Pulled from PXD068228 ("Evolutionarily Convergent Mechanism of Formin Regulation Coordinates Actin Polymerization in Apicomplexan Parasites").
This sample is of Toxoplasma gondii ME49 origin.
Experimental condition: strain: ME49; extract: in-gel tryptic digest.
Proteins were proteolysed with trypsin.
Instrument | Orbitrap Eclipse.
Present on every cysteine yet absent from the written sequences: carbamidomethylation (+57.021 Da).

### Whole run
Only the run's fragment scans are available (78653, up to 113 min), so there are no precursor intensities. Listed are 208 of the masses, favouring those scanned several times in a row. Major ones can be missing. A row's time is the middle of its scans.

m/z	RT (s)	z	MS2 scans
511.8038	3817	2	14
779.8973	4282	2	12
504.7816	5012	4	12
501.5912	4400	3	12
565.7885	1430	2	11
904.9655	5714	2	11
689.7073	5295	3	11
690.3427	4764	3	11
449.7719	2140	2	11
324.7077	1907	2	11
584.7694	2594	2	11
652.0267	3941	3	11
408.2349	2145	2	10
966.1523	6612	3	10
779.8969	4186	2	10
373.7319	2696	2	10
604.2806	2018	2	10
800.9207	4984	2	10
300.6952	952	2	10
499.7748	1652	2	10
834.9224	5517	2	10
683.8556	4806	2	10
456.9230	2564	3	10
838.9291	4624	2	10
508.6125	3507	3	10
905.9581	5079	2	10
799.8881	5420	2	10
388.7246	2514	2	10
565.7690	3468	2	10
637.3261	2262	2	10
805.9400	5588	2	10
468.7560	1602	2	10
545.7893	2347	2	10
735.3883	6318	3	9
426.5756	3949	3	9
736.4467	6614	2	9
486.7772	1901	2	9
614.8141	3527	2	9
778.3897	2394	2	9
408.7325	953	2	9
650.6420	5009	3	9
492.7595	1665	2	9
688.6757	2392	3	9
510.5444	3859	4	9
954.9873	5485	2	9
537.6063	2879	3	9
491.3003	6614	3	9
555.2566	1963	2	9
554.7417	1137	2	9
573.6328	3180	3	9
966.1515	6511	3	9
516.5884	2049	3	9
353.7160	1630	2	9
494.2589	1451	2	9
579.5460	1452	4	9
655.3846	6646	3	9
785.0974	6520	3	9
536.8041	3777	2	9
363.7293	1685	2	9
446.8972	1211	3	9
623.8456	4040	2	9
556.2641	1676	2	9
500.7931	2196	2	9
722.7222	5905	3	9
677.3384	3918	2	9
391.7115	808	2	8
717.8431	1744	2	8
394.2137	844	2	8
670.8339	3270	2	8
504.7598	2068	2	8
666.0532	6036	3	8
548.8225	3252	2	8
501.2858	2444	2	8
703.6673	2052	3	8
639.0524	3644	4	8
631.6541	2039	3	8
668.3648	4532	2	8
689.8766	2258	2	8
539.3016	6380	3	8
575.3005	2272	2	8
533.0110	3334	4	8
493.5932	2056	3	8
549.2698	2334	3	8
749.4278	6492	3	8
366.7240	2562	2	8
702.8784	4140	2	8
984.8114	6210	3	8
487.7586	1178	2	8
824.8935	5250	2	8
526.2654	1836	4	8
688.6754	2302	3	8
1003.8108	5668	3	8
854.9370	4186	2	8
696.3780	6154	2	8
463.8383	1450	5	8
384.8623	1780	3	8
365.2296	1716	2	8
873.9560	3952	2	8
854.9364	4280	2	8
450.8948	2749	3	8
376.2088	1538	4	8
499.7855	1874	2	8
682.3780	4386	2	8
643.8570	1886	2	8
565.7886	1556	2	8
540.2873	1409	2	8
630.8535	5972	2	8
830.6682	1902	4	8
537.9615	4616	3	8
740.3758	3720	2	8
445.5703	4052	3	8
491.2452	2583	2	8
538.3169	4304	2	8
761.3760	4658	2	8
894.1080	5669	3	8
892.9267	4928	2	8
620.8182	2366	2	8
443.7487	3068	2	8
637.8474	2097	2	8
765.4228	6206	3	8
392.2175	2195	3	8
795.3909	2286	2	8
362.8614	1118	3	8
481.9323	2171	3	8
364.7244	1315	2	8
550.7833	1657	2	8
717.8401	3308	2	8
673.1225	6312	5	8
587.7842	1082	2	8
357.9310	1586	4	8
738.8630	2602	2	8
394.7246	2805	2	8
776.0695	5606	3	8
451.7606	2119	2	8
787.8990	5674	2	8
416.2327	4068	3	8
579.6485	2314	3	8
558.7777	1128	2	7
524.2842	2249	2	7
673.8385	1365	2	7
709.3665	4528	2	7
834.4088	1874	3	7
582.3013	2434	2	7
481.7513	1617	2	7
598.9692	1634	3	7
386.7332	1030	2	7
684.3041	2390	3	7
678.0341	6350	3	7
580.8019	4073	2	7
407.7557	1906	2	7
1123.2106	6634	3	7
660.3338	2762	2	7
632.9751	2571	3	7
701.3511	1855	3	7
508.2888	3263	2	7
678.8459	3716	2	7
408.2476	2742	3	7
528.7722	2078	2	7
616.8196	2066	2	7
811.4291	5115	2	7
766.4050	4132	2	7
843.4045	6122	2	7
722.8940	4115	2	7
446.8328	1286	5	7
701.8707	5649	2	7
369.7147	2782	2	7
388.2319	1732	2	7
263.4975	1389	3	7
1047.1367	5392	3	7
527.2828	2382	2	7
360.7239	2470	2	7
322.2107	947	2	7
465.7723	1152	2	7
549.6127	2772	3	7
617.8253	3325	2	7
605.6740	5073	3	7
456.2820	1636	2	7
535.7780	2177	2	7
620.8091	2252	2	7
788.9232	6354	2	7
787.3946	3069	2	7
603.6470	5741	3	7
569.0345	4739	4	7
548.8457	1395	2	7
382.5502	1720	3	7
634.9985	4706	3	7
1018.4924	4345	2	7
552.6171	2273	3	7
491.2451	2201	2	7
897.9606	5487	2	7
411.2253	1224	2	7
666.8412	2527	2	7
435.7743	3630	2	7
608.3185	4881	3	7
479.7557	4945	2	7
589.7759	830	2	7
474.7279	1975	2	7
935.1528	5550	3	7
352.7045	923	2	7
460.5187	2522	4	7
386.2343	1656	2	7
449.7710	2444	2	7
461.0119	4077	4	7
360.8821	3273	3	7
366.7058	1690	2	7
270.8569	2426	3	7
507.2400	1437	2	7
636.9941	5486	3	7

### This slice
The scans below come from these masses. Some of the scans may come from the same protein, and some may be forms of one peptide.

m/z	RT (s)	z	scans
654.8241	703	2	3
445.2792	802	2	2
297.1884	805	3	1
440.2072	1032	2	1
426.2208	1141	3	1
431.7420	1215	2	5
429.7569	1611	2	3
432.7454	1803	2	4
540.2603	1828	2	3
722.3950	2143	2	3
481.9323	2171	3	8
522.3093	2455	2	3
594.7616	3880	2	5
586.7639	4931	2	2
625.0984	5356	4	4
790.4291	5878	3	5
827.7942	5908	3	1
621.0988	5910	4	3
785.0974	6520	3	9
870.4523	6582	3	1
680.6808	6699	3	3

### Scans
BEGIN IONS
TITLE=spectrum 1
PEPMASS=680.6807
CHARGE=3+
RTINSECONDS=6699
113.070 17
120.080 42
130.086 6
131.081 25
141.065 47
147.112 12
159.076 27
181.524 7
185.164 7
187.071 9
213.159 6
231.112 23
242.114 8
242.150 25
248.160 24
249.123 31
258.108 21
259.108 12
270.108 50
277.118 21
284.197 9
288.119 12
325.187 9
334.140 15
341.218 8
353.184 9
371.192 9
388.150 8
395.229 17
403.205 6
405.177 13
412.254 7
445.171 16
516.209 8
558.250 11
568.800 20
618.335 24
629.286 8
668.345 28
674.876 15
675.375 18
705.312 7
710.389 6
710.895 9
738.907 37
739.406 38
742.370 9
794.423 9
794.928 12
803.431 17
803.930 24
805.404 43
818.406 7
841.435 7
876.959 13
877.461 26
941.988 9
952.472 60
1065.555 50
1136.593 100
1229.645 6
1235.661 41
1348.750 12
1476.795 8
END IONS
What it could be: {"GTEFEGALVALFHCLFTK": "near certain, 99%"}
Marked peaks: 120.080 [imm F]; 130.086 [y(1)-NH3]; 131.081 [a(2)]; 141.065 [b(2)-H2O]; 147.112 [y(1)]; 159.076 [b(2)]; 185.164 [LV-CO internal]; 187.071 [EG internal]; 213.159 [LV internal]; 231.112 [FT-H2O internal]; 242.150 [GAL internal]; 248.160 [y(2)]; 249.123 [FT internal]; 258.108 [EGA internal]; 259.108 [EF-H2O internal]; 270.108 [b(3)-H2O]; 277.118 [EF internal]; 284.197 [ALV internal]; 288.119 [b(3)]; 334.140 [FEG internal]; 341.218 [GALV internal]; 371.192 [EGAL internal]; 395.229 [y(3)]; 403.205 [y(6)^2+]; 405.177 [FEGA internal]; 558.250 [LFHC internal]; 568.800 [y(9)^2+]; 618.335 [y(10)^2+]; 668.345 [y(5)]; 674.876 [y(11)^2+]; 675.375 [y(11)^2+ iso1]; 710.389 [y(12)^2+]; 710.895 [y(12)^2+ iso1]; 738.907 [y(13)^2+]; 739.406 [y(13)^2+ iso1]; 794.423 [y(14)-H2O^2+]; 794.928 [y(14)-H2O^2+ iso1]; 803.431 [y(14)^2+]; 803.930 [y(14)^2+ iso1]; 805.404 [y(6)]; 876.959 [y(15)^2+]; 877.461 [y(15)^2+ iso1]; 952.472 [y(7)]; 1065.555 [y(8)]; 1136.593 [y(9)]; 1235.661 [y(10)]; 1348.750 [y(11)]; 1476.795 [y(13)]

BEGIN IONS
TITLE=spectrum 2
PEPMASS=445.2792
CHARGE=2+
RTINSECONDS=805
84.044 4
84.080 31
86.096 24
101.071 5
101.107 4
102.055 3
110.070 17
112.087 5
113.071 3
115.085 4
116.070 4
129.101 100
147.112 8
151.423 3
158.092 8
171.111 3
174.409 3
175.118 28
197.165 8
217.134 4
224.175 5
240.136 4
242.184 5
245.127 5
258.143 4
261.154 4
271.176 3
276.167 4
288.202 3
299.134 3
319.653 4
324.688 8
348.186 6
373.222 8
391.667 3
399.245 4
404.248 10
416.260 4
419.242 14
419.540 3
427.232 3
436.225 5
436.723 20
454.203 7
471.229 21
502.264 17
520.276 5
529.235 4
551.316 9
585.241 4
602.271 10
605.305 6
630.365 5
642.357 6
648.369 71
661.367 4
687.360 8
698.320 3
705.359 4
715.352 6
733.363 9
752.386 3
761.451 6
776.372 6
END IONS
What it could be: {"KIPFKEK": "very likely, 95%"}
Marked peaks: 84.044 [imm E-H2O]; 84.080 [imm K-NH3]; 86.096 [imm L/I]; 101.107 [a(1)]; 102.055 [imm E]; 129.101 [y(1)-H2O]; 147.112 [y(1)]; 224.175 [b(2)-H2O]; 242.184 [b(2)]; 258.143 [y(2)-H2O]; 324.688 [y(5)^2+]; 373.222 [PFK internal]; 404.248 [y(3)]; 502.264 [PFKE internal]; 551.316 [y(4)]; 630.365 [y(5)-H2O]; 648.369 [y(5)]; 761.451 [y(6)]

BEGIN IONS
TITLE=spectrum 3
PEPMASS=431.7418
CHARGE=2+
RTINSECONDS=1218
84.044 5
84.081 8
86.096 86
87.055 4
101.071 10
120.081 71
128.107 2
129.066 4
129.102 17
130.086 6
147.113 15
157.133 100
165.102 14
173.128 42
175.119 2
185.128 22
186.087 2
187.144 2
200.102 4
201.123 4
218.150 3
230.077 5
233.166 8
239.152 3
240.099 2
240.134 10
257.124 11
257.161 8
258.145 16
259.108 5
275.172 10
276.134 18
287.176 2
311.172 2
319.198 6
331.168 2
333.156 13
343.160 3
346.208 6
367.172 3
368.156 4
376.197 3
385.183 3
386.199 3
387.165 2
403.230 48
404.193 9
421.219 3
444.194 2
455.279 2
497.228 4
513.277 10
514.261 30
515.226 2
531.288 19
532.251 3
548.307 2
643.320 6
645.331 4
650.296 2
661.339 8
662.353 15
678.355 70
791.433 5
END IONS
What it could be: {"ALFQGAQK": "near certain, 99%"}
Marked peaks: 84.044 [imm Q-NH3]; 84.081 [imm K-NH3]; 86.096 [imm L/I]; 101.071 [imm Q]; 120.081 [imm F]; 129.066 [GA internal]; 129.102 [y(1)-H2O]; 130.086 [y(1)-NH3]; 147.113 [y(1)]; 157.133 [a(2)]; 185.128 [b(2)]; 186.087 [QG internal]; 200.102 [AQ internal]; 257.124 [QGA internal]; 257.161 [y(2)-H2O]; 258.145 [y(2)-NH3]; 275.172 [y(2)]; 276.134 [FQ internal]; 331.168 [y(6)-NH3^2+]; 333.156 [FQG internal]; 346.208 [y(3)]; 385.183 [QGAQ internal]; 386.199 [y(4)-NH3]; 403.230 [y(4)]; 404.193 [FQGA internal]; 514.261 [y(5)-NH3]; 531.288 [y(5)]; 678.355 [y(6)]; 791.433 [y(7)]

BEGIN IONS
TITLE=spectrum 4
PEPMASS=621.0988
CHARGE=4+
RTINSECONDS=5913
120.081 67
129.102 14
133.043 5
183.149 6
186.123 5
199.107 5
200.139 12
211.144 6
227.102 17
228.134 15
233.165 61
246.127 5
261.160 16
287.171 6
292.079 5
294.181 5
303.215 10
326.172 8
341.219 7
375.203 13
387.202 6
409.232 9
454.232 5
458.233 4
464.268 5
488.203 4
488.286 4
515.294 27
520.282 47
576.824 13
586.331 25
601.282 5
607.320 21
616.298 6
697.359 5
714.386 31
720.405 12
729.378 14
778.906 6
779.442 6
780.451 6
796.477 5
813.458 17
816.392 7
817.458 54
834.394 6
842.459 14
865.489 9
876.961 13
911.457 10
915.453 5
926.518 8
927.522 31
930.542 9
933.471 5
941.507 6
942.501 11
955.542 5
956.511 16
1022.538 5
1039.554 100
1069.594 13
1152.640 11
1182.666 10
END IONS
What it could be: {"FLNLIKPVMCILPEVQAPDRK": "near certain, 99%"}
Marked peaks: 120.081 [imm F]; 129.102 [y(1)-H2O]; 133.043 [imm C(cam)]; 183.149 [LP-CO internal]; 199.107 [PE-CO internal]; 200.139 [LN-CO internal]; 211.144 [LP internal]; 227.102 [PE internal]; 228.134 [LN internal]; 233.165 [a(2)]; 261.160 [b(2)]; 292.079 [MC internal]; 303.215 [y(2)]; 326.172 [PEV internal]; 341.219 [LNL internal]; 375.203 [b(3)]; 454.232 [PEVQ internal]; 488.203 [PVMC internal]; 488.286 [b(4)]; 515.294 [y(4)]; 520.282 [y(9)^2+]; 576.824 [y(10)^2+]; 586.331 [y(5)]; 601.282 [PVMCI internal]; 697.359 [y(6)-NH3]; 714.386 [y(6)]; 778.906 [y(13)^2+]; 813.458 [y(7)]; 876.961 [y(15)^2+]; 942.501 [y(8)]; 1039.554 [y(9)]; 1152.640 [y(10)]
Probably co-isolated: LGETFGQTVLPLSFTPR/3 at m/z 621.67, with 607.320 [y(5)]; 720.405 [y(6)]; 817.458 [y(7)]; 930.542 [y(8)]; 933.471 [b(9)]

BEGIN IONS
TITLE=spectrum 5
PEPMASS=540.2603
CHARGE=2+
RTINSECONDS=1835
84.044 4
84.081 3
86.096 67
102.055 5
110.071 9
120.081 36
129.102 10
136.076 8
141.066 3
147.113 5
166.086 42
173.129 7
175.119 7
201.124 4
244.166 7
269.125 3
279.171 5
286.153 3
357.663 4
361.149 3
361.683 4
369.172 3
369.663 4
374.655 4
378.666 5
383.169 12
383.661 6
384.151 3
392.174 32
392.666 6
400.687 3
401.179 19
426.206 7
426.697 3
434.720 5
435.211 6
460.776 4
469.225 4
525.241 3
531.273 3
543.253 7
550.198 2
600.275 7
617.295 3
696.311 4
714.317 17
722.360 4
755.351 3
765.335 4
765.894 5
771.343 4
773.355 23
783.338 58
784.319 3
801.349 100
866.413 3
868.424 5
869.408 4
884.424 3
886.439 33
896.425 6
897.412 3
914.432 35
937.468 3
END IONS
What it could be: {"EREQGNSIF": "near certain, 99%"}
Marked peaks: 84.044 [imm E-H2O]; 86.096 [imm L/I]; 102.055 [a(1)]; 120.081 [imm F]; 166.086 [y(1)]; 173.129 [SI-CO internal]; 201.124 [SI internal]; 269.125 [b(2)-NH3]; 279.171 [y(2)]; 286.153 [b(2)]; 357.663 [b(6)^2+]; 392.174 [b(7)-H2O^2+]; 392.666 [b(7)-NH3^2+]; 401.179 [b(7)^2+]; 525.241 [b(4)-H2O]; 543.253 [b(4)]; 600.275 [b(5)]; 696.311 [b(6)-H2O]; 714.317 [b(6)]; 773.355 [a(7)]; 783.338 [b(7)-H2O]; 784.319 [b(7)-NH3]; 801.349 [b(7)]; 886.439 [a(8)]; 896.425 [b(8)-H2O]; 897.412 [b(8)-NH3]; 914.432 [b(8)]

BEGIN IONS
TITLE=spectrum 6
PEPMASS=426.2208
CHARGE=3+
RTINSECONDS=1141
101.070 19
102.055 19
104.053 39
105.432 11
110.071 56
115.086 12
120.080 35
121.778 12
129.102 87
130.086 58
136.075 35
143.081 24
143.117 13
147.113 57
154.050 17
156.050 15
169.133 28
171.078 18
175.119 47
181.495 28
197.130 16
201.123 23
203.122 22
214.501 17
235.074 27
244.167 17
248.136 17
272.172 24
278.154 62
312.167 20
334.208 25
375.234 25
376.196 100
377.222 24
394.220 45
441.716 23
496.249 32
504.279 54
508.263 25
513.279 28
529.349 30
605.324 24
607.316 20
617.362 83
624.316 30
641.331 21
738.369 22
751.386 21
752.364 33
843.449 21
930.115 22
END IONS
What it could be: {"QLRDQQMVMK": "near certain, 99%"}
Marked peaks: 101.070 [a(1)]; 104.053 [imm M]; 129.102 [y(1)-H2O]; 130.086 [y(1)-NH3]; 147.113 [y(1)]; 248.136 [b(4)-H2O^2+]; 278.154 [y(2)]; 312.167 [b(5)-H2O^2+]; 376.196 [b(6)-H2O^2+]; 377.222 [y(3)]; 441.716 [b(7)-H2O^2+]; 496.249 [b(4)-NH3]; 508.263 [y(4)]; 513.279 [b(4)]; 624.316 [b(5)-NH3]; 641.331 [b(5)]; 751.386 [b(6)-H2O]; 752.364 [b(6)-NH3]

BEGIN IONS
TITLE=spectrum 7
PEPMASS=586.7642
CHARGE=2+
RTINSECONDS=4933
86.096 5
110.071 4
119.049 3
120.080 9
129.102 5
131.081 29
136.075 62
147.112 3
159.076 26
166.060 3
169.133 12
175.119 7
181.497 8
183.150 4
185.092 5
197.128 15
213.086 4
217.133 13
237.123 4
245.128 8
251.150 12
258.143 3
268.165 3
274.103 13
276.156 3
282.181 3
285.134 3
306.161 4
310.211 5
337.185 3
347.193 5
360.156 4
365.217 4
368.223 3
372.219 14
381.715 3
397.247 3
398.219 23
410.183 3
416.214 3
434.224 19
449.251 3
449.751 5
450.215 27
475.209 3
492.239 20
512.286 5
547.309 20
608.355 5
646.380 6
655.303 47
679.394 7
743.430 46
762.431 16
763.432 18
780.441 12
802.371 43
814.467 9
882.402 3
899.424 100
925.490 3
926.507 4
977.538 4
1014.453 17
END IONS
What it could be: {"SADPFYWMR": "near certain, 99%"}
Marked peaks: 120.080 [imm F]; 131.081 [a(2)]; 136.075 [imm Y]; 159.076 [b(2)]; 175.119 [y(1)]; 185.092 [DP-CO internal]; 213.086 [DP internal]; 217.133 [PF-CO internal]; 245.128 [PF internal]; 274.103 [b(3)]; 306.161 [y(2)]; 360.156 [DPF internal]; 450.215 [y(6)^2+]; 475.209 [y(3)-NH3]; 492.239 [y(3)]; 655.303 [y(4)]; 802.371 [y(5)]; 882.402 [y(6)-NH3]; 899.424 [y(6)]; 1014.453 [y(7)]

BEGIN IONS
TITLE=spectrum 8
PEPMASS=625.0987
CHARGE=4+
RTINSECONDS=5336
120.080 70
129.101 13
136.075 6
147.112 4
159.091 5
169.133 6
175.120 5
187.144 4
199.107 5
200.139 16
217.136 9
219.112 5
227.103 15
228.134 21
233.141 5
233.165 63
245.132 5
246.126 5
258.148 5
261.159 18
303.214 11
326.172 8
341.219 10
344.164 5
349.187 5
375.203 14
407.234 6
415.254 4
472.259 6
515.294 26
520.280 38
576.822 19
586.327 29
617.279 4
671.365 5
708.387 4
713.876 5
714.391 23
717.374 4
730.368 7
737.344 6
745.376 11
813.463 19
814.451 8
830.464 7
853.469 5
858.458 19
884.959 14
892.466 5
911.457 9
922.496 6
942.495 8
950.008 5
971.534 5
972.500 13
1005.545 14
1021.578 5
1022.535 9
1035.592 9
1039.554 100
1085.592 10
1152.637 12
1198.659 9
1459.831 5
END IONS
Relative to scan 4, the neutral mass is about 16.00 Da heavier. Shared peaks include that scan's y(5), y(6), y(7), y(8), y(9), y(9)^2+, y(10) and y(10)^2+. Moved by the same mass, divided by the ion's charge: scan 4's y(15)^2+ to 884.959.
What it could be: {"FLNLIKPVM(+15.99)CILPEVQAPDRK": "near certain, 99%"}
Marked peaks: 120.080 [imm F]; 129.101 [y(1)-H2O]; 147.112 [y(1)]; 199.107 [PE-CO internal]; 200.139 [LN-CO internal]; 227.103 [PE internal]; 228.134 [LN internal]; 233.165 [a(2)]; 258.148 [y(4)^2+]; 261.159 [b(2)]; 303.214 [y(2)]; 326.172 [PEV internal]; 341.219 [LNL internal]; 344.164 [PVM(+15.99) internal]; 349.187 [y(6)-NH3^2+]; 375.203 [b(3)]; 407.234 [y(7)^2+]; 472.259 [KPVM(+15.99) internal]; 515.294 [y(4)]; 520.280 [y(9)^2+]; 576.822 [y(10)^2+]; 586.327 [y(5)]; 617.279 [PVM(+15.99)CI internal]; 708.387 [y(18)^3+]; 714.391 [y(6)]; 813.463 [y(7)]; 884.959 [y(15)^2+]; 942.495 [y(8)]; 1005.545 [y(17)^2+]; 1022.535 [y(9)-NH3]; 1039.554 [y(9)]; 1152.637 [y(10)]

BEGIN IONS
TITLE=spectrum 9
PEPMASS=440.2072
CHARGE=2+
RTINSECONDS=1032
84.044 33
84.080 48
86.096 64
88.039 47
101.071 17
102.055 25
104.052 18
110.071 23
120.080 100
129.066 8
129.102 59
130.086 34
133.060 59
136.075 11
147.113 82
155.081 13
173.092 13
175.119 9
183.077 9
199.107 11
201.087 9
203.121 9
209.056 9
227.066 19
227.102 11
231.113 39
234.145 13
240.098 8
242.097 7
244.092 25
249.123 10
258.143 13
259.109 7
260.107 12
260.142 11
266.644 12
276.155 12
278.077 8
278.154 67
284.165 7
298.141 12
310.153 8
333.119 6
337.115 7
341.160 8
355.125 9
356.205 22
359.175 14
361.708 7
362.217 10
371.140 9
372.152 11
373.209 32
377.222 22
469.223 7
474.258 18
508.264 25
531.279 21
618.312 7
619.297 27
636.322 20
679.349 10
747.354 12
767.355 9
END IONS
Relative to scan 6, this peptide measures about 397.24 Da lighter. Shared peaks include that scan's y(1), y(2), y(3) and y(4). Shifted by that mass: that scan's b(5) to 244.092 (b(2) here).
What it could be: {"DQQMVMK": "near certain, 99%"}
Marked peaks: 84.044 [imm Q-NH3]; 84.080 [imm K-NH3]; 88.039 [a(1)]; 101.071 [imm Q]; 104.052 [imm M]; 129.102 [y(1)-H2O]; 130.086 [y(1)-NH3]; 147.113 [y(1)]; 227.066 [b(2)-NH3]; 244.092 [b(2)]; 260.142 [y(2)-H2O]; 278.154 [y(2)]; 310.153 [y(5)-NH3^2+]; 355.125 [b(3)-NH3]; 359.175 [QMV internal]; 372.152 [b(3)]; 377.222 [y(3)]; 508.264 [y(4)]; 619.297 [y(5)-NH3]; 636.322 [y(5)]; 747.354 [y(6)-NH3]

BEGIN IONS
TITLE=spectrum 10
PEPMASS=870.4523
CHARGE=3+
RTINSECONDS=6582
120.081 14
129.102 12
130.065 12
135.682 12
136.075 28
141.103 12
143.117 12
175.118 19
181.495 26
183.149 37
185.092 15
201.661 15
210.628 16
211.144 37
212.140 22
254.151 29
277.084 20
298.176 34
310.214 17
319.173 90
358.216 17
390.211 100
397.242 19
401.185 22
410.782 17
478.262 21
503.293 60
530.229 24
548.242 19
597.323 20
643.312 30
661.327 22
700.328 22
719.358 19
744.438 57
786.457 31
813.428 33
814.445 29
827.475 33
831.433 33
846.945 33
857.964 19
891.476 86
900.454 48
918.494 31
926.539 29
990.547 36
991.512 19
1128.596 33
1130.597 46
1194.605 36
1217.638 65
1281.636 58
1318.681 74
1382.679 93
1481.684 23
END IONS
What it could be: {"GTLM(+15.99)ELGISPIVTSGMVM(+31.99)QLLAGSR": "toss-up, 60%", "GTLM(+15.99)ELGISPIVTSGM(+31.99)VMQLLAGSR": "long shot, 25%"}
Marked peaks, assuming the first: 175.118 [y(1)]; 183.149 [PI-CO internal]; 185.092 [SP internal]; 211.144 [PI internal]; 254.151 [b(3)-H2O]; 277.084 [M(+15.99)E internal]; 298.176 [ISP internal]; 310.214 [PIV internal]; 319.173 [y(3)]; 390.211 [y(4)]; 401.185 [b(4)-H2O]; 503.293 [y(5)]; 530.229 [b(5)-H2O]; 548.242 [b(5)]; 597.323 [b(6)-CH4SO]; 643.312 [b(6)-H2O]; 661.327 [b(6)]; 700.328 [b(7)-H2O]; 744.438 [y(7)]; 813.428 [b(8)-H2O]; 831.433 [b(8)]; 900.454 [b(9)-H2O]; 1128.596 [b(11)]; 1194.605 [y(11)]; 1217.638 [y(23)-NH3^2+]; 1281.636 [y(12)]; 1382.679 [y(13)]

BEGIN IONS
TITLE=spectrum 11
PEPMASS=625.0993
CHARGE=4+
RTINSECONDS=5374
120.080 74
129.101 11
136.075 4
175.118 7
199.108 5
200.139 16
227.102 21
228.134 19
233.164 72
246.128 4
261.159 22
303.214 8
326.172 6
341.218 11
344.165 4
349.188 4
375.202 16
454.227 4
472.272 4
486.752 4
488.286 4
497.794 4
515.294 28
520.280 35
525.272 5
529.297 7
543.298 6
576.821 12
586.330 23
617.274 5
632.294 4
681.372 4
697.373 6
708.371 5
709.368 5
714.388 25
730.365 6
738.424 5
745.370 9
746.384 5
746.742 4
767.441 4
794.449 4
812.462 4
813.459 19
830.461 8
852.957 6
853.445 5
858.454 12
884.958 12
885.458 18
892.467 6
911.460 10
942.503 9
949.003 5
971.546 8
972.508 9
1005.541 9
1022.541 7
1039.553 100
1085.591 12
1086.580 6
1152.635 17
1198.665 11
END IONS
The same precursor as scan 8. The peaks in common include scan 8's y(7), y(8), y(9), y(9)^2+, y(10), y(10)^2+, y(15)^2+ and y(17)^2+.
What it could be: {"FLNLIKPVM(+15.99)CILPEVQAPDRK": "near certain, 99%"}
Marked peaks: 120.080 [imm F]; 129.101 [y(1)-H2O]; 199.108 [PE-CO internal]; 200.139 [LN-CO internal]; 227.102 [PE internal]; 228.134 [LN internal]; 233.164 [a(2)]; 261.159 [b(2)]; 303.214 [y(2)]; 326.172 [PEV internal]; 341.218 [LNL internal]; 344.165 [PVM(+15.99) internal]; 349.188 [y(6)-NH3^2+]; 375.202 [b(3)]; 454.227 [PEVQ internal]; 488.286 [b(4)]; 515.294 [y(4)]; 520.280 [y(9)^2+]; 576.821 [y(10)^2+]; 586.330 [y(5)]; 617.274 [PVM(+15.99)CI internal]; 714.388 [y(6)]; 730.365 [PVM(+15.99)CIL internal]; 813.459 [y(7)]; 852.957 [y(15)-CH4SO^2+]; 884.958 [y(15)^2+]; 885.458 [y(15)^2+ iso1]; 942.503 [y(8)]; 949.003 [y(16)^2+]; 1005.541 [y(17)^2+]; 1039.553 [y(9)]; 1152.635 [y(10)]

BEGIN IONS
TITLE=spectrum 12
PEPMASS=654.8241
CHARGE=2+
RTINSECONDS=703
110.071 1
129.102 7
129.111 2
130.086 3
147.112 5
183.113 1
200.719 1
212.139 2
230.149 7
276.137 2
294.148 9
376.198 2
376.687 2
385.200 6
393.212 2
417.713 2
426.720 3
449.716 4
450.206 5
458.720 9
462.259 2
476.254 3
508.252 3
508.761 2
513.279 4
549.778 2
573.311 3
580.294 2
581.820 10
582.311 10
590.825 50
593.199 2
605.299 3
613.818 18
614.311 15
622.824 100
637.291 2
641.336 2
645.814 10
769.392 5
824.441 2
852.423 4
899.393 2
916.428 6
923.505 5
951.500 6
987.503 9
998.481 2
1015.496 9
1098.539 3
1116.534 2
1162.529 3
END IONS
Relative to scan 6, this peptide measures about 31.99 Da heavier. Shared peaks include that scan's b(4), b(5) and y(1).
What it could be: {"QLRDQQM(+15.99)VM(+15.99)K": "near certain, 99%"}
Marked peaks: 129.102 [y(1)-H2O]; 130.086 [y(1)-NH3]; 147.112 [y(1)]; 230.149 [y(2)-CH4SO]; 276.137 [y(2)-H2O]; 294.148 [y(2)]; 376.198 [b(6)-H2O^2+]; 376.687 [b(6)-NH3^2+]; 385.200 [b(6)^2+]; 393.212 [y(3)]; 449.716 [b(7)-H2O^2+]; 450.206 [b(7)-NH3^2+]; 458.720 [b(7)^2+]; 476.254 [y(4)-CH4SO]; 508.252 [b(8)^2+]; 513.279 [b(4)]; 622.824 [precursor-CH4SO^2+]; 641.336 [b(5)]; 645.814 [precursor-H2O^2+]; 769.392 [b(6)]; 899.393 [b(7)-NH3]; 916.428 [b(7)]; 951.500 [b(8)-CH4SO]; 987.503 [a(8)]; 1015.496 [b(8)]; 1098.539 [b(9)-CH4SO]; 1162.529 [b(9)]

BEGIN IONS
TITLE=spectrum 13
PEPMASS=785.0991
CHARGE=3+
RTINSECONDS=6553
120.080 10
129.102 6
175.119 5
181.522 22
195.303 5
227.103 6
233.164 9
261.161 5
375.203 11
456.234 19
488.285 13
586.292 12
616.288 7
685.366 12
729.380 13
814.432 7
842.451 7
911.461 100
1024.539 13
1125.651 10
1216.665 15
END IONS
Relative to scan 4, this peptide measures about 128.09 Da lighter. The peaks in common include scan 4's b(2), b(3) and b(4). Moved by the same mass, divided by the ion's charge: that scan's y(2) to 175.119 (y(1) here), y(6) to 586.292 (y(5) here), y(7) to 685.366 (y(6) here), y(9) to 911.461 (y(8) here), y(9)^2+ to 456.234 (y(8)^2+ here).
What it could be: {"FLNLIKPVMCILPEVQAPDR": "very likely, 90%"}
Marked peaks: 120.080 [imm F]; 175.119 [y(1)]; 227.103 [PE internal]; 233.164 [a(2)]; 261.161 [b(2)]; 375.203 [b(3)]; 456.234 [y(8)^2+]; 488.285 [b(4)]; 586.292 [y(5)]; 685.366 [y(6)]; 911.461 [y(8)]; 1024.539 [y(9)]; 1216.665 [b(10)]

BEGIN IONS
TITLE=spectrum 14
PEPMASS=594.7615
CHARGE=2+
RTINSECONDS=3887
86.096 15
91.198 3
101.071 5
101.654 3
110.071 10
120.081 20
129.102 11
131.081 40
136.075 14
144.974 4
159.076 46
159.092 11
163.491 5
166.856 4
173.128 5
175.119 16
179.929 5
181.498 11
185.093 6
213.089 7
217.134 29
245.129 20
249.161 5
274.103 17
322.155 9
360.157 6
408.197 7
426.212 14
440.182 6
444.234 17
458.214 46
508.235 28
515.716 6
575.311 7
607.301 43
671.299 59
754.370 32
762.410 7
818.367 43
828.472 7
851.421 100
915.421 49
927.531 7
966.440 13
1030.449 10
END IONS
Relative to scan 7, this peptide measures about 15.99 Da heavier. Shared peaks include that scan's b(2), b(3) and y(1). Moved by the same mass: that scan's y(2) to 322.155, y(3) to 508.235, y(4) to 671.299, y(5) to 818.367, y(6) to 915.421.
What it could be: {"SADPFYWM(+15.99)R": "near certain, 99%"}
Marked peaks: 120.081 [imm F]; 131.081 [a(2)]; 136.075 [imm Y]; 159.076 [b(2)]; 159.092 [imm W]; 175.119 [y(1)]; 185.093 [DP-CO internal]; 213.089 [DP internal]; 217.134 [PF-CO internal]; 245.129 [PF internal]; 274.103 [b(3)]; 322.155 [y(2)]; 360.157 [DPF internal]; 426.212 [y(6)-CH4SO^2+]; 444.234 [y(3)-CH4SO]; 458.214 [y(6)^2+]; 508.235 [y(3)]; 607.301 [y(4)-CH4SO]; 671.299 [y(4)]; 754.370 [y(5)-CH4SO]; 818.367 [y(5)]; 851.421 [y(6)-CH4SO]; 915.421 [y(6)]; 1030.449 [y(7)]

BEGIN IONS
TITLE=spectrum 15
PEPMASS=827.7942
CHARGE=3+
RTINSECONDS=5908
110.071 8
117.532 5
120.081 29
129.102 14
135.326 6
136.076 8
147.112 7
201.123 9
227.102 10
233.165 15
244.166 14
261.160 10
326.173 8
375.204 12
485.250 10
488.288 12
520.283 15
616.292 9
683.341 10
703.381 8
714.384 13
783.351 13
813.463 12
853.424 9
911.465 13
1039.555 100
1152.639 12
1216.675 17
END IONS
The same neutral mass as scan 4, in a different charge state and at about the same time. Shared peaks include scan 4's b(2), b(3), b(4), y(6), y(7), y(9), y(9)^2+ and y(10).
What it could be: {"FLNLIKPVMCILPEVQAPDRK": "very likely, 90%"}
Marked peaks: 120.081 [imm F]; 129.102 [y(1)-H2O]; 147.112 [y(1)]; 227.102 [PE internal]; 233.165 [a(2)]; 261.160 [b(2)]; 326.173 [PEV internal]; 375.204 [b(3)]; 488.288 [b(4)]; 520.283 [y(9)^2+]; 714.384 [y(6)]; 813.463 [y(7)]; 1039.555 [y(9)]; 1152.639 [y(10)]; 1216.675 [b(10)]

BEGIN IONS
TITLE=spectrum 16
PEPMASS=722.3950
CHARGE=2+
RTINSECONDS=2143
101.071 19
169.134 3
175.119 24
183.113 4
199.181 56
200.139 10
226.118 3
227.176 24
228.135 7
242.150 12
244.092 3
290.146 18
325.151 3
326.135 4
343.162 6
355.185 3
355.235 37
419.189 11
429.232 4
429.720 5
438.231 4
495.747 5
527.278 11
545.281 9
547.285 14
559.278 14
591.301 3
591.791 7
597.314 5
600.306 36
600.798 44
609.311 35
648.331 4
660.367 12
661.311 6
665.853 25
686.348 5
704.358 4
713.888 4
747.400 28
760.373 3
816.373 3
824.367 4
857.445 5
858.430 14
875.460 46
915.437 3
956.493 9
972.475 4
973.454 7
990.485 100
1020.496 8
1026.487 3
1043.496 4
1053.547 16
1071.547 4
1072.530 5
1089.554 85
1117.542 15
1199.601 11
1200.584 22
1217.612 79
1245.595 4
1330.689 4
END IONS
What it could be: {"IIQVDQSLKEDR": "near certain, 99%"}
Marked peaks: 101.071 [imm Q]; 175.119 [y(1)]; 199.181 [a(2)]; 200.139 [QV-CO internal]; 227.176 [b(2)]; 228.135 [QV internal]; 242.150 [IQ internal]; 244.092 [DQ internal]; 290.146 [y(2)]; 343.162 [QVD internal]; 355.235 [b(3)]; 419.189 [y(3)]; 429.232 [y(7)-H2O^2+]; 429.720 [y(7)-NH3^2+]; 438.231 [y(7)^2+]; 495.747 [y(8)^2+]; 545.281 [y(9)^2+]; 547.285 [y(4)]; 600.306 [y(10)-H2O^2+]; 600.798 [y(10)-NH3^2+]; 609.311 [y(10)^2+]; 660.367 [y(5)]; 665.853 [y(11)^2+]; 713.888 [precursor-NH3^2+]; 747.400 [y(6)]; 857.445 [y(7)-H2O]; 858.430 [y(7)-NH3]; 875.460 [y(7)]; 972.475 [y(8)-H2O]; 973.454 [y(8)-NH3]; 990.485 [y(8)]; 1071.547 [y(9)-H2O]; 1072.530 [y(9)-NH3]; 1089.554 [y(9)]; 1199.601 [y(10)-H2O]; 1200.584 [y(10)-NH3]; 1217.612 [y(10)]; 1330.689 [y(11)]

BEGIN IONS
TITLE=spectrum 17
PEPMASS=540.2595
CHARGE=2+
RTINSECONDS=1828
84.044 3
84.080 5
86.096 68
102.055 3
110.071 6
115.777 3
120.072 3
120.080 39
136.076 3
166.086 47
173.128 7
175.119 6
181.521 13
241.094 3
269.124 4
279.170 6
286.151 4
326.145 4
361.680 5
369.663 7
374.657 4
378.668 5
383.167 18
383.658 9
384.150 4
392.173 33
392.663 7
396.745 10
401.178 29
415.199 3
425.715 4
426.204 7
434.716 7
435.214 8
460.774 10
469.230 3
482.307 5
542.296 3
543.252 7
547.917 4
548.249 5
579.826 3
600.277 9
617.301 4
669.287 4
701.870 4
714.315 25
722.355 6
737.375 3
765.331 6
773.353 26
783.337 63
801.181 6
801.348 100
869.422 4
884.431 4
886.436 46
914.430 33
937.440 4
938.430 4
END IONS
Same precursor as scan 5 and at about the same time. Shared peaks include that scan's b(4), b(5), b(6), b(7), b(7)^2+, b(8), y(1) and y(2).
What it could be: {"EREQGNSIF": "near certain, 99%"}
Marked peaks: 84.044 [imm E-H2O]; 86.096 [imm L/I]; 102.055 [a(1)]; 120.080 [imm F]; 166.086 [y(1)]; 269.124 [b(2)-NH3]; 279.170 [y(2)]; 286.151 [b(2)]; 392.173 [b(7)-H2O^2+]; 392.663 [b(7)-NH3^2+]; 401.178 [b(7)^2+]; 543.252 [b(4)]; 600.277 [b(5)]; 714.315 [b(6)]; 773.353 [a(7)]; 783.337 [b(7)-H2O]; 801.348 [b(7)]; 886.436 [a(8)]; 914.430 [b(8)]

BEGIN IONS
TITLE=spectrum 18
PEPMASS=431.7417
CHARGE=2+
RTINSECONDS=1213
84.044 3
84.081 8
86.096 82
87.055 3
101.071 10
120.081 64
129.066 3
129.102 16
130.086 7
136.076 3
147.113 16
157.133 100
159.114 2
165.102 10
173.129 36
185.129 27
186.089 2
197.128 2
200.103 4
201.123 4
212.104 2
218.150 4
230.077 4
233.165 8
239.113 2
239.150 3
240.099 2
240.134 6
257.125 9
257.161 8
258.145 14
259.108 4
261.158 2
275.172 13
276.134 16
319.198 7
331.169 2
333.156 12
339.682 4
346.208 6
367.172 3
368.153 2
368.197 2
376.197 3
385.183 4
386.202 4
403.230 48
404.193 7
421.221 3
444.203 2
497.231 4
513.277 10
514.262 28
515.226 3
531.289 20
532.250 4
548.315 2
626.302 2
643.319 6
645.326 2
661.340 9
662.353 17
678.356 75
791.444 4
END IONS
The same precursor as scan 3 and at about the same time. The peaks in common include scan 3's b(2), y(1), y(2), y(3), y(4), y(5), y(6) and y(7).
What it could be: {"ALFQGAQK": "near certain, 99%"}
Marked peaks: 84.044 [imm Q-NH3]; 84.081 [imm K-NH3]; 86.096 [imm L/I]; 101.071 [imm Q]; 120.081 [imm F]; 129.066 [GA internal]; 129.102 [y(1)-H2O]; 130.086 [y(1)-NH3]; 147.113 [y(1)]; 157.133 [a(2)]; 185.129 [b(2)]; 186.089 [QG internal]; 200.103 [AQ internal]; 233.165 [LF-CO internal]; 257.125 [QGA internal]; 257.161 [y(2)-H2O]; 258.145 [y(2)-NH3]; 261.158 [LF internal]; 275.172 [y(2)]; 276.134 [FQ internal]; 331.169 [y(6)-NH3^2+]; 333.156 [FQG internal]; 339.682 [y(6)^2+]; 346.208 [y(3)]; 385.183 [QGAQ internal]; 386.202 [y(4)-NH3]; 403.230 [y(4)]; 404.193 [FQGA internal]; 514.262 [y(5)-NH3]; 531.289 [y(5)]; 678.356 [y(6)]; 791.444 [y(7)]

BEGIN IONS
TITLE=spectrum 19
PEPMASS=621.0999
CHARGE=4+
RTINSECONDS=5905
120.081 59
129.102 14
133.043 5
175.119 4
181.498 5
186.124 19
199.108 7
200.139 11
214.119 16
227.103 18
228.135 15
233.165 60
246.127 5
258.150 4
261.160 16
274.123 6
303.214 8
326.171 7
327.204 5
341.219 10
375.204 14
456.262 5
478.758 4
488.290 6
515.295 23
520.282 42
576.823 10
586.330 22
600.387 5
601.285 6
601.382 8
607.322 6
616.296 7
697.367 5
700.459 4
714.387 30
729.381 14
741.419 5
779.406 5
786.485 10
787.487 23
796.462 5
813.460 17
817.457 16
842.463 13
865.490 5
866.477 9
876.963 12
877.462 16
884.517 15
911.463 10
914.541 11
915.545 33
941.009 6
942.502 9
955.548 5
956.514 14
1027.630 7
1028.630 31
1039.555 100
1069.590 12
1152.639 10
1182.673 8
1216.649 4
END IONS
The same precursor as scan 4 and at about the same time. Shared peaks include scan 4's y(6), y(7), y(8), y(9), y(9)^2+, y(10), y(10)^2+ and y(15)^2+.
What it could be: {"FLNLIKPVMCILPEVQAPDRK": "near certain, 99%"}
Marked peaks: 120.081 [imm F]; 129.102 [y(1)-H2O]; 133.043 [imm C(cam)]; 199.108 [PE-CO internal]; 200.139 [LN-CO internal]; 227.103 [PE internal]; 228.135 [LN internal]; 233.165 [a(2)]; 246.127 [CI-CO internal]; 258.150 [y(4)^2+]; 261.160 [b(2)]; 274.123 [CI internal]; 303.214 [y(2)]; 326.171 [PEV internal]; 341.219 [LNL internal]; 375.204 [b(3)]; 456.262 [KPVM internal]; 488.290 [b(4)]; 515.295 [y(4)]; 520.282 [y(9)^2+]; 576.823 [y(10)^2+]; 586.330 [y(5)]; 601.285 [PVMCI internal]; 697.367 [y(6)-NH3]; 714.387 [y(6)]; 813.460 [y(7)]; 876.963 [y(15)^2+]; 877.462 [y(15)^2+ iso1]; 941.009 [y(16)^2+]; 942.502 [y(8)]; 1039.555 [y(9)]; 1152.639 [y(10)]; 1216.649 [b(10)]

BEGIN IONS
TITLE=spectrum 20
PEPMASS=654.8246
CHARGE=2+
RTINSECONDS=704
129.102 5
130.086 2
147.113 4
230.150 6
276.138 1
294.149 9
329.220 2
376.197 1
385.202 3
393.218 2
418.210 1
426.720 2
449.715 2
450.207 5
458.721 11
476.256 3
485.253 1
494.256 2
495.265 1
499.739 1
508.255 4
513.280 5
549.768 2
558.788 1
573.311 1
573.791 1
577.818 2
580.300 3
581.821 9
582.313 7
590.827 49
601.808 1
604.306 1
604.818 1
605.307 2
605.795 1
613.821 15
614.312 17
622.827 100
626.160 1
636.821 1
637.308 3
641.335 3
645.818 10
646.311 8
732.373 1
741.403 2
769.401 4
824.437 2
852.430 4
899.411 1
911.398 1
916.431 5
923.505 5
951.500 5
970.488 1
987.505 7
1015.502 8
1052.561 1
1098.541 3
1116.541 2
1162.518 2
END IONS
Same precursor as scan 12 and at about the same time. The peaks in common include scan 12's b(6)^2+, b(7), b(7)^2+, b(8), b(8)^2+, y(1), y(2) and y(3).
What it could be: {"QLRDQQM(+15.99)VM(+15.99)K": "near certain, 99%"}
Marked peaks: 129.102 [y(1)-H2O]; 130.086 [y(1)-NH3]; 147.113 [y(1)]; 230.150 [y(2)-CH4SO]; 276.138 [y(2)-H2O]; 294.149 [y(2)]; 329.220 [y(3)-CH4SO]; 385.202 [b(6)^2+]; 393.218 [y(3)]; 449.715 [b(7)-H2O^2+]; 450.207 [b(7)-NH3^2+]; 458.721 [b(7)^2+]; 476.256 [y(4)-CH4SO]; 495.265 [b(4)-H2O]; 499.739 [b(8)-NH3^2+]; 508.255 [b(8)^2+]; 513.280 [b(4)]; 622.827 [precursor-CH4SO^2+]; 641.335 [b(5)]; 645.818 [precursor-H2O^2+]; 646.311 [precursor-NH3^2+]; 732.373 [y(6)-CH4SO]; 741.403 [a(6)]; 769.401 [b(6)]; 852.430 [b(7)-CH4SO]; 899.411 [b(7)-NH3]; 911.398 [y(7)]; 916.431 [b(7)]; 951.500 [b(8)-CH4SO]; 987.505 [a(8)]; 1015.502 [b(8)]; 1098.541 [b(9)-CH4SO]

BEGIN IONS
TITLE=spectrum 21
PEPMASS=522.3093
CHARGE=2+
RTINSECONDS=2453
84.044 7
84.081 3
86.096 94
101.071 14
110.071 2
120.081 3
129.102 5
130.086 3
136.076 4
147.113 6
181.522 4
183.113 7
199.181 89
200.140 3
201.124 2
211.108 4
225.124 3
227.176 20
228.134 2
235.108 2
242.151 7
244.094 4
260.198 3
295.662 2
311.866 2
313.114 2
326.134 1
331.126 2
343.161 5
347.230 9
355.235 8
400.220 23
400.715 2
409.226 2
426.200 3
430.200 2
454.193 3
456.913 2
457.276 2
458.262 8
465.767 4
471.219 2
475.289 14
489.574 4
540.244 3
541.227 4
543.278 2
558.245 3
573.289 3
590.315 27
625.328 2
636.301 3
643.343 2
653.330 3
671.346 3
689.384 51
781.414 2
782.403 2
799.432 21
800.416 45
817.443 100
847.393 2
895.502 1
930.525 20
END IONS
Compared with scan 16, the neutral mass is about 400.17 Da lighter. Recurring here: that scan's b(2) and b(3). Shifted by that mass: that scan's y(4) to 147.113 (y(1) here), y(5) to 260.198 (y(2) here), y(6) to 347.230 (y(3) here), y(7) to 475.289 (y(4) here), y(8) to 590.315 (y(5) here).
What it could be: {"IIQVDQSLK": "near certain, 99%"}
Marked peaks: 84.044 [imm Q-NH3]; 84.081 [imm K-NH3]; 86.096 [imm L/I]; 101.071 [imm Q]; 129.102 [y(1)-H2O]; 130.086 [y(1)-NH3]; 147.113 [y(1)]; 183.113 [SL-H2O internal]; 199.181 [a(2)]; 200.140 [QV-CO internal]; 201.124 [SL internal]; 227.176 [b(2)]; 228.134 [QV internal]; 242.151 [IQ internal]; 244.094 [DQ internal]; 260.198 [y(2)]; 295.662 [y(5)^2+]; 313.114 [DQS-H2O internal]; 331.126 [DQS internal]; 343.161 [QVD internal]; 347.230 [y(3)]; 355.235 [b(3)]; 400.220 [y(7)-H2O^2+]; 400.715 [y(7)-NH3^2+]; 409.226 [y(7)^2+]; 457.276 [y(4)-H2O]; 458.262 [y(4)-NH3]; 465.767 [y(8)^2+]; 471.219 [QVDQ internal]; 475.289 [y(4)]; 573.289 [y(5)-NH3]; 590.315 [y(5)]; 689.384 [y(6)]; 799.432 [y(7)-H2O]; 800.416 [y(7)-NH3]; 817.443 [y(7)]; 930.525 [y(8)]

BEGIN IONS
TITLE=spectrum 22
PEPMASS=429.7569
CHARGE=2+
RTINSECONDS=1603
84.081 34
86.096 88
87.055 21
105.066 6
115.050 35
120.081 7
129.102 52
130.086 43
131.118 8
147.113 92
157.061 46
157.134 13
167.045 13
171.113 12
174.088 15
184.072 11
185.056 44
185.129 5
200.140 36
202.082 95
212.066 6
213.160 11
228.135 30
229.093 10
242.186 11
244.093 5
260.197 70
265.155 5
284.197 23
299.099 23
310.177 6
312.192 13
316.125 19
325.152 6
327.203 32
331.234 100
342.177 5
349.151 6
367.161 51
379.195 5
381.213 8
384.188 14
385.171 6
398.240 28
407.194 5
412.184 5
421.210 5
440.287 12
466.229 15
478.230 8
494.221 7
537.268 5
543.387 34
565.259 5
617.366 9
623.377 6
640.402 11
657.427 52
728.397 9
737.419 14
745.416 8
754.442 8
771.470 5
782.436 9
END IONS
What it could be: {"SNNIVALK": "near certain, 99%"}
Marked peaks: 84.081 [imm K-NH3]; 86.096 [imm L/I]; 87.055 [imm N]; 129.102 [y(1)-H2O]; 130.086 [y(1)-NH3]; 147.113 [y(1)]; 157.134 [AL-CO internal]; 171.113 [VA internal]; 174.088 [a(2)]; 184.072 [b(2)-H2O]; 185.056 [b(2)-NH3]; 185.129 [AL internal]; 200.140 [NI-CO internal]; 202.082 [b(2)]; 213.160 [IV internal]; 228.135 [NI internal]; 229.093 [NN internal]; 242.186 [y(2)-H2O]; 260.197 [y(2)]; 284.197 [IVA internal]; 299.099 [b(3)-NH3]; 316.125 [b(3)]; 327.203 [NIV internal]; 331.234 [y(3)]; 342.177 [NNI internal]; 398.240 [NIVA internal]; 412.184 [b(4)-NH3]; 543.387 [y(5)]; 640.402 [y(6)-NH3]; 657.427 [y(6)]; 754.442 [y(7)-NH3]; 771.470 [y(7)]

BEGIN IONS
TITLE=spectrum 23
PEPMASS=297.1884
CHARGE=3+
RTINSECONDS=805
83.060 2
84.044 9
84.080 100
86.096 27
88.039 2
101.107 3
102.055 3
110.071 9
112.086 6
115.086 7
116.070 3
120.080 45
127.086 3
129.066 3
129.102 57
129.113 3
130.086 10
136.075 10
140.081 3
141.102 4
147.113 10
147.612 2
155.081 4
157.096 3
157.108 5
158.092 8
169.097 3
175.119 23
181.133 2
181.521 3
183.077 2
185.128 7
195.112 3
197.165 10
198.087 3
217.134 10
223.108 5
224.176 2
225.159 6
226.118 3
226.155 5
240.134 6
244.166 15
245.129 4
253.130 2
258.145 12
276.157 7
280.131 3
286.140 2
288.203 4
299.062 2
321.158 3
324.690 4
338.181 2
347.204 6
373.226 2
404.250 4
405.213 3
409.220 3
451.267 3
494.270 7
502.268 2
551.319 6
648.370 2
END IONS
Same neutral mass as scan 2, at another charge and at about the same time. Shared peaks include that scan's y(1), y(3), y(4), y(5) and y(5)^2+.
What it could be: {"KIPFKEK": "near certain, 99%"}
Marked peaks: 84.044 [imm E-H2O]; 84.080 [imm K-NH3]; 86.096 [imm L/I]; 101.107 [a(1)]; 102.055 [imm E]; 120.080 [imm F]; 129.102 [y(1)-H2O]; 130.086 [y(1)-NH3]; 147.113 [y(1)]; 224.176 [b(2)-H2O]; 225.159 [b(2)-NH3]; 258.145 [y(2)-H2O]; 276.157 [y(2)]; 324.690 [y(5)^2+]; 373.226 [PFK internal]; 404.250 [y(3)]; 405.213 [FKE internal]; 502.268 [PFKE internal]; 551.319 [y(4)]; 648.370 [y(5)]

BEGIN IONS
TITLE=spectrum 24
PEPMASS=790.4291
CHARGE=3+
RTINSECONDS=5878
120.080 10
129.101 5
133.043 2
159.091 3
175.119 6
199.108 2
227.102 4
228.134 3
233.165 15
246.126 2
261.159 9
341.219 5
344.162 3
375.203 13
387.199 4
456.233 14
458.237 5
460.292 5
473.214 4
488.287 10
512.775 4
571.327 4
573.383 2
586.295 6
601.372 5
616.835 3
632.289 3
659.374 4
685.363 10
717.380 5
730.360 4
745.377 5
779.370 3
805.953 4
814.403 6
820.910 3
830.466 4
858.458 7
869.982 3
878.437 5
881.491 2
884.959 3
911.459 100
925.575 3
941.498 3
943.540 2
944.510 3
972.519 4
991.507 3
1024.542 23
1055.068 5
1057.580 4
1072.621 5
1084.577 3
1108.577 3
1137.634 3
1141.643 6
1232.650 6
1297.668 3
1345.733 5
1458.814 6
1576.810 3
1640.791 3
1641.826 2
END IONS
Against scan 13, this peptide measures about 15.99 Da heavier. Shared peaks include scan 13's b(3), b(4), y(1), y(5), y(6), y(8), y(8)^2+ and y(9). Moved by the same mass: that scan's b(10) to 1232.650.
What it could be: {"FLNLIKPVM(+15.99)CILPEVQAPDR": "near certain, 99%"}
Marked peaks: 120.080 [imm F]; 133.043 [imm C(cam)]; 175.119 [y(1)]; 199.108 [PE-CO internal]; 227.102 [PE internal]; 228.134 [LN internal]; 233.165 [a(2)]; 261.159 [b(2)]; 341.219 [LNL internal]; 344.162 [PVM(+15.99) internal]; 375.203 [b(3)]; 387.199 [y(3)]; 456.233 [y(8)^2+]; 458.237 [y(4)]; 460.292 [a(4)]; 488.287 [b(4)]; 512.775 [y(9)^2+]; 586.295 [y(5)]; 601.372 [b(5)]; 616.835 [b(10)^2+]; 685.363 [y(6)]; 730.360 [PVM(+15.99)CIL internal]; 814.403 [y(7)]; 820.910 [y(14)^2+]; 884.959 [y(15)^2+]; 911.459 [y(8)]; 941.498 [y(16)^2+]; 1024.542 [y(9)]; 1055.068 [y(18)^2+]; 1072.621 [b(9)]; 1137.634 [y(10)]; 1232.650 [b(10)]; 1297.668 [y(11)]; 1345.733 [b(11)]; 1458.814 [b(12)]; 1576.810 [y(14)-CH4SO]

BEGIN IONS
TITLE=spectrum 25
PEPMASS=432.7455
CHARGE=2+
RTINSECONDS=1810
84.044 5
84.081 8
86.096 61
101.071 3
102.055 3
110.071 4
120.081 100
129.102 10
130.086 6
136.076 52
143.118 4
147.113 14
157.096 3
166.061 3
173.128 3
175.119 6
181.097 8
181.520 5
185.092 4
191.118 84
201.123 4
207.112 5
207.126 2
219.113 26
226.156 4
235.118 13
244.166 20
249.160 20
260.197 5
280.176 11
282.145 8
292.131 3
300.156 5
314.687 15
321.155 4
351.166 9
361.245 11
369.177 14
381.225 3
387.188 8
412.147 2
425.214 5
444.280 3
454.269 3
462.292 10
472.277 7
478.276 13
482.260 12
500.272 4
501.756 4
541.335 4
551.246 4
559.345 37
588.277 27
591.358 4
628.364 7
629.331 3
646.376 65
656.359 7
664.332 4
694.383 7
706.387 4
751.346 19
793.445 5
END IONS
What it could be: {"AFSPTTIK": "near certain, 99%"}
Marked peaks: 84.081 [imm K-NH3]; 86.096 [imm L/I]; 120.081 [imm F]; 129.102 [y(1)-H2O]; 130.086 [y(1)-NH3]; 147.113 [y(1)]; 157.096 [SP-CO internal]; 185.092 [SP internal]; 191.118 [a(2)]; 219.113 [b(2)]; 260.197 [y(2)]; 280.176 [y(5)^2+]; 282.145 [PTT-H2O internal]; 300.156 [PTT internal]; 314.687 [y(6)-H2O^2+]; 361.245 [y(3)]; 387.188 [SPTT internal]; 444.280 [y(4)-H2O]; 462.292 [y(4)]; 541.335 [y(5)-H2O]; 559.345 [y(5)]; 628.364 [y(6)-H2O]; 646.376 [y(6)]; 793.445 [y(7)]

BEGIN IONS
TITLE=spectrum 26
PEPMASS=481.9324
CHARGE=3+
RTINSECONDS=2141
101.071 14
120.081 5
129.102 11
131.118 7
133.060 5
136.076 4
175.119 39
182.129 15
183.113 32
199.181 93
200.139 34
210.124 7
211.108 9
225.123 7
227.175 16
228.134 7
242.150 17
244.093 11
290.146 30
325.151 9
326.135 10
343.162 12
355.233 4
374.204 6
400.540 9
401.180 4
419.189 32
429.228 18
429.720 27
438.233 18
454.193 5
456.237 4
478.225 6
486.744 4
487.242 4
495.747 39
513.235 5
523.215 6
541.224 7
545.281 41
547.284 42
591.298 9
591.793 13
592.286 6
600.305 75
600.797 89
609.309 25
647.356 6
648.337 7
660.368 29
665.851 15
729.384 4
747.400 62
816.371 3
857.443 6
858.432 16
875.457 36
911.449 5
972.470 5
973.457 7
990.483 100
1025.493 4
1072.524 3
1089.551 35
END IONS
The same neutral mass as scan 16, in a different charge state and at about the same time. The peaks in common include that scan's y(7), y(7)^2+, y(8), y(8)^2+, y(9), y(9)^2+, y(10)^2+ and y(11)^2+.
What it could be: {"IIQVDQSLKEDR": "near certain, 99%"}
Marked peaks: 101.071 [imm Q]; 175.119 [y(1)]; 199.181 [a(2)]; 200.139 [QV-CO internal]; 227.175 [b(2)]; 228.134 [QV internal]; 242.150 [IQ internal]; 244.093 [DQ internal]; 290.146 [y(2)]; 343.162 [QVD internal]; 355.233 [b(3)]; 374.204 [y(6)^2+]; 401.180 [y(3)-H2O]; 419.189 [y(3)]; 429.228 [y(7)-H2O^2+]; 429.720 [y(7)-NH3^2+]; 438.233 [y(7)^2+]; 486.744 [y(8)-H2O^2+]; 487.242 [y(8)-H2O^2+ iso1]; 495.747 [y(8)^2+]; 545.281 [y(9)^2+]; 547.284 [y(4)]; 600.305 [y(10)-H2O^2+]; 600.797 [y(10)-NH3^2+]; 609.309 [y(10)^2+]; 660.368 [y(5)]; 665.851 [y(11)^2+]; 729.384 [y(6)-H2O]; 747.400 [y(6)]; 857.443 [y(7)-H2O]; 858.432 [y(7)-NH3]; 875.457 [y(7)]; 972.470 [y(8)-H2O]; 973.457 [y(8)-NH3]; 990.483 [y(8)]; 1072.524 [y(9)-NH3]; 1089.551 [y(9)]

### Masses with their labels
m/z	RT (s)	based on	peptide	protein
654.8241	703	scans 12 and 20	QLRDQQM(+15.99)VM(+15.99)K	Preprotein translocase Sec61, putative (A0A125YSW4)
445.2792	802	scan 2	KIPFKEK	Preprotein translocase Sec61, putative (A0A125YSW4)
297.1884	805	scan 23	KIPFKEK	Preprotein translocase Sec61, putative (A0A125YSW4)
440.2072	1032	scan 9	DQQMVMK	Preprotein translocase Sec61, putative (A0A125YSW4)
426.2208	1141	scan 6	QLRDQQMVMK	Preprotein translocase Sec61, putative (A0A125YSW4)
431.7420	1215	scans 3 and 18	ALFQGAQK	Preprotein translocase Sec61, putative (A0A125YSW4)
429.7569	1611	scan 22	SNNIVALK	Preprotein translocase Sec61, putative (A0A125YSW4)
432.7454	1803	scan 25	AFSPTTIK	Preprotein translocase Sec61, putative (A0A125YSW4)
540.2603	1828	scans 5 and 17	EREQGNSIF	Preprotein translocase Sec61, putative (A0A125YSW4)
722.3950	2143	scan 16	IIQVDQSLKEDR	Preprotein translocase Sec61, putative (A0A125YSW4)
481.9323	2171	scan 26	IIQVDQSLKEDR	Preprotein translocase Sec61, putative (A0A125YSW4)
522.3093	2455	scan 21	IIQVDQSLK	Preprotein translocase Sec61, putative (A0A125YSW4)
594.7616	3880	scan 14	SADPFYWM(+15.99)R	Preprotein translocase Sec61, putative (A0A125YSW4)
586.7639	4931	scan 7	SADPFYWMR	Preprotein translocase Sec61, putative (A0A125YSW4)
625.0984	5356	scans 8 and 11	FLNLIKPVM(+15.99)CILPEVQAPDRK	Preprotein translocase Sec61, putative (A0A125YSW4)
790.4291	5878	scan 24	FLNLIKPVM(+15.99)CILPEVQAPDR	Preprotein translocase Sec61, putative (A0A125YSW4)
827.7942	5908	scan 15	FLNLIKPVMCILPEVQAPDRK	Preprotein translocase Sec61, putative (A0A125YSW4)
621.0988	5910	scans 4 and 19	FLNLIKPVMCILPEVQAPDRK	Preprotein translocase Sec61, putative (A0A125YSW4)
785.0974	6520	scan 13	FLNLIKPVMCILPEVQAPDR	Preprotein translocase Sec61, putative (A0A125YSW4)
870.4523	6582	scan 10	GTLM(+15.99)ELGISPIVTSGMVM(+31.99)QLLAGSR (site uncertain)	Preprotein translocase Sec61, putative (A0A125YSW4)
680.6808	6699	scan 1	GTEFEGALVALFHCLFTK	Preprotein translocase Sec61, putative (A0A125YSW4)

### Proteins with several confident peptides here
- Scans 1, 2, 3, 4, 5, 6, 7, 8, 9, 10, 11, 12, 13, 14, 15, 16, 17, 18, 19, 20, 21, 22, 23, 24, 25 and 26: 14 peptides of Preprotein translocase Sec61, putative (TGME49_269980, A0A125YSW4). These scans cover residues 7-33, 60-68, 76-120, 198-205, 209-234, 394-403 and 465-473 of its 473 residues.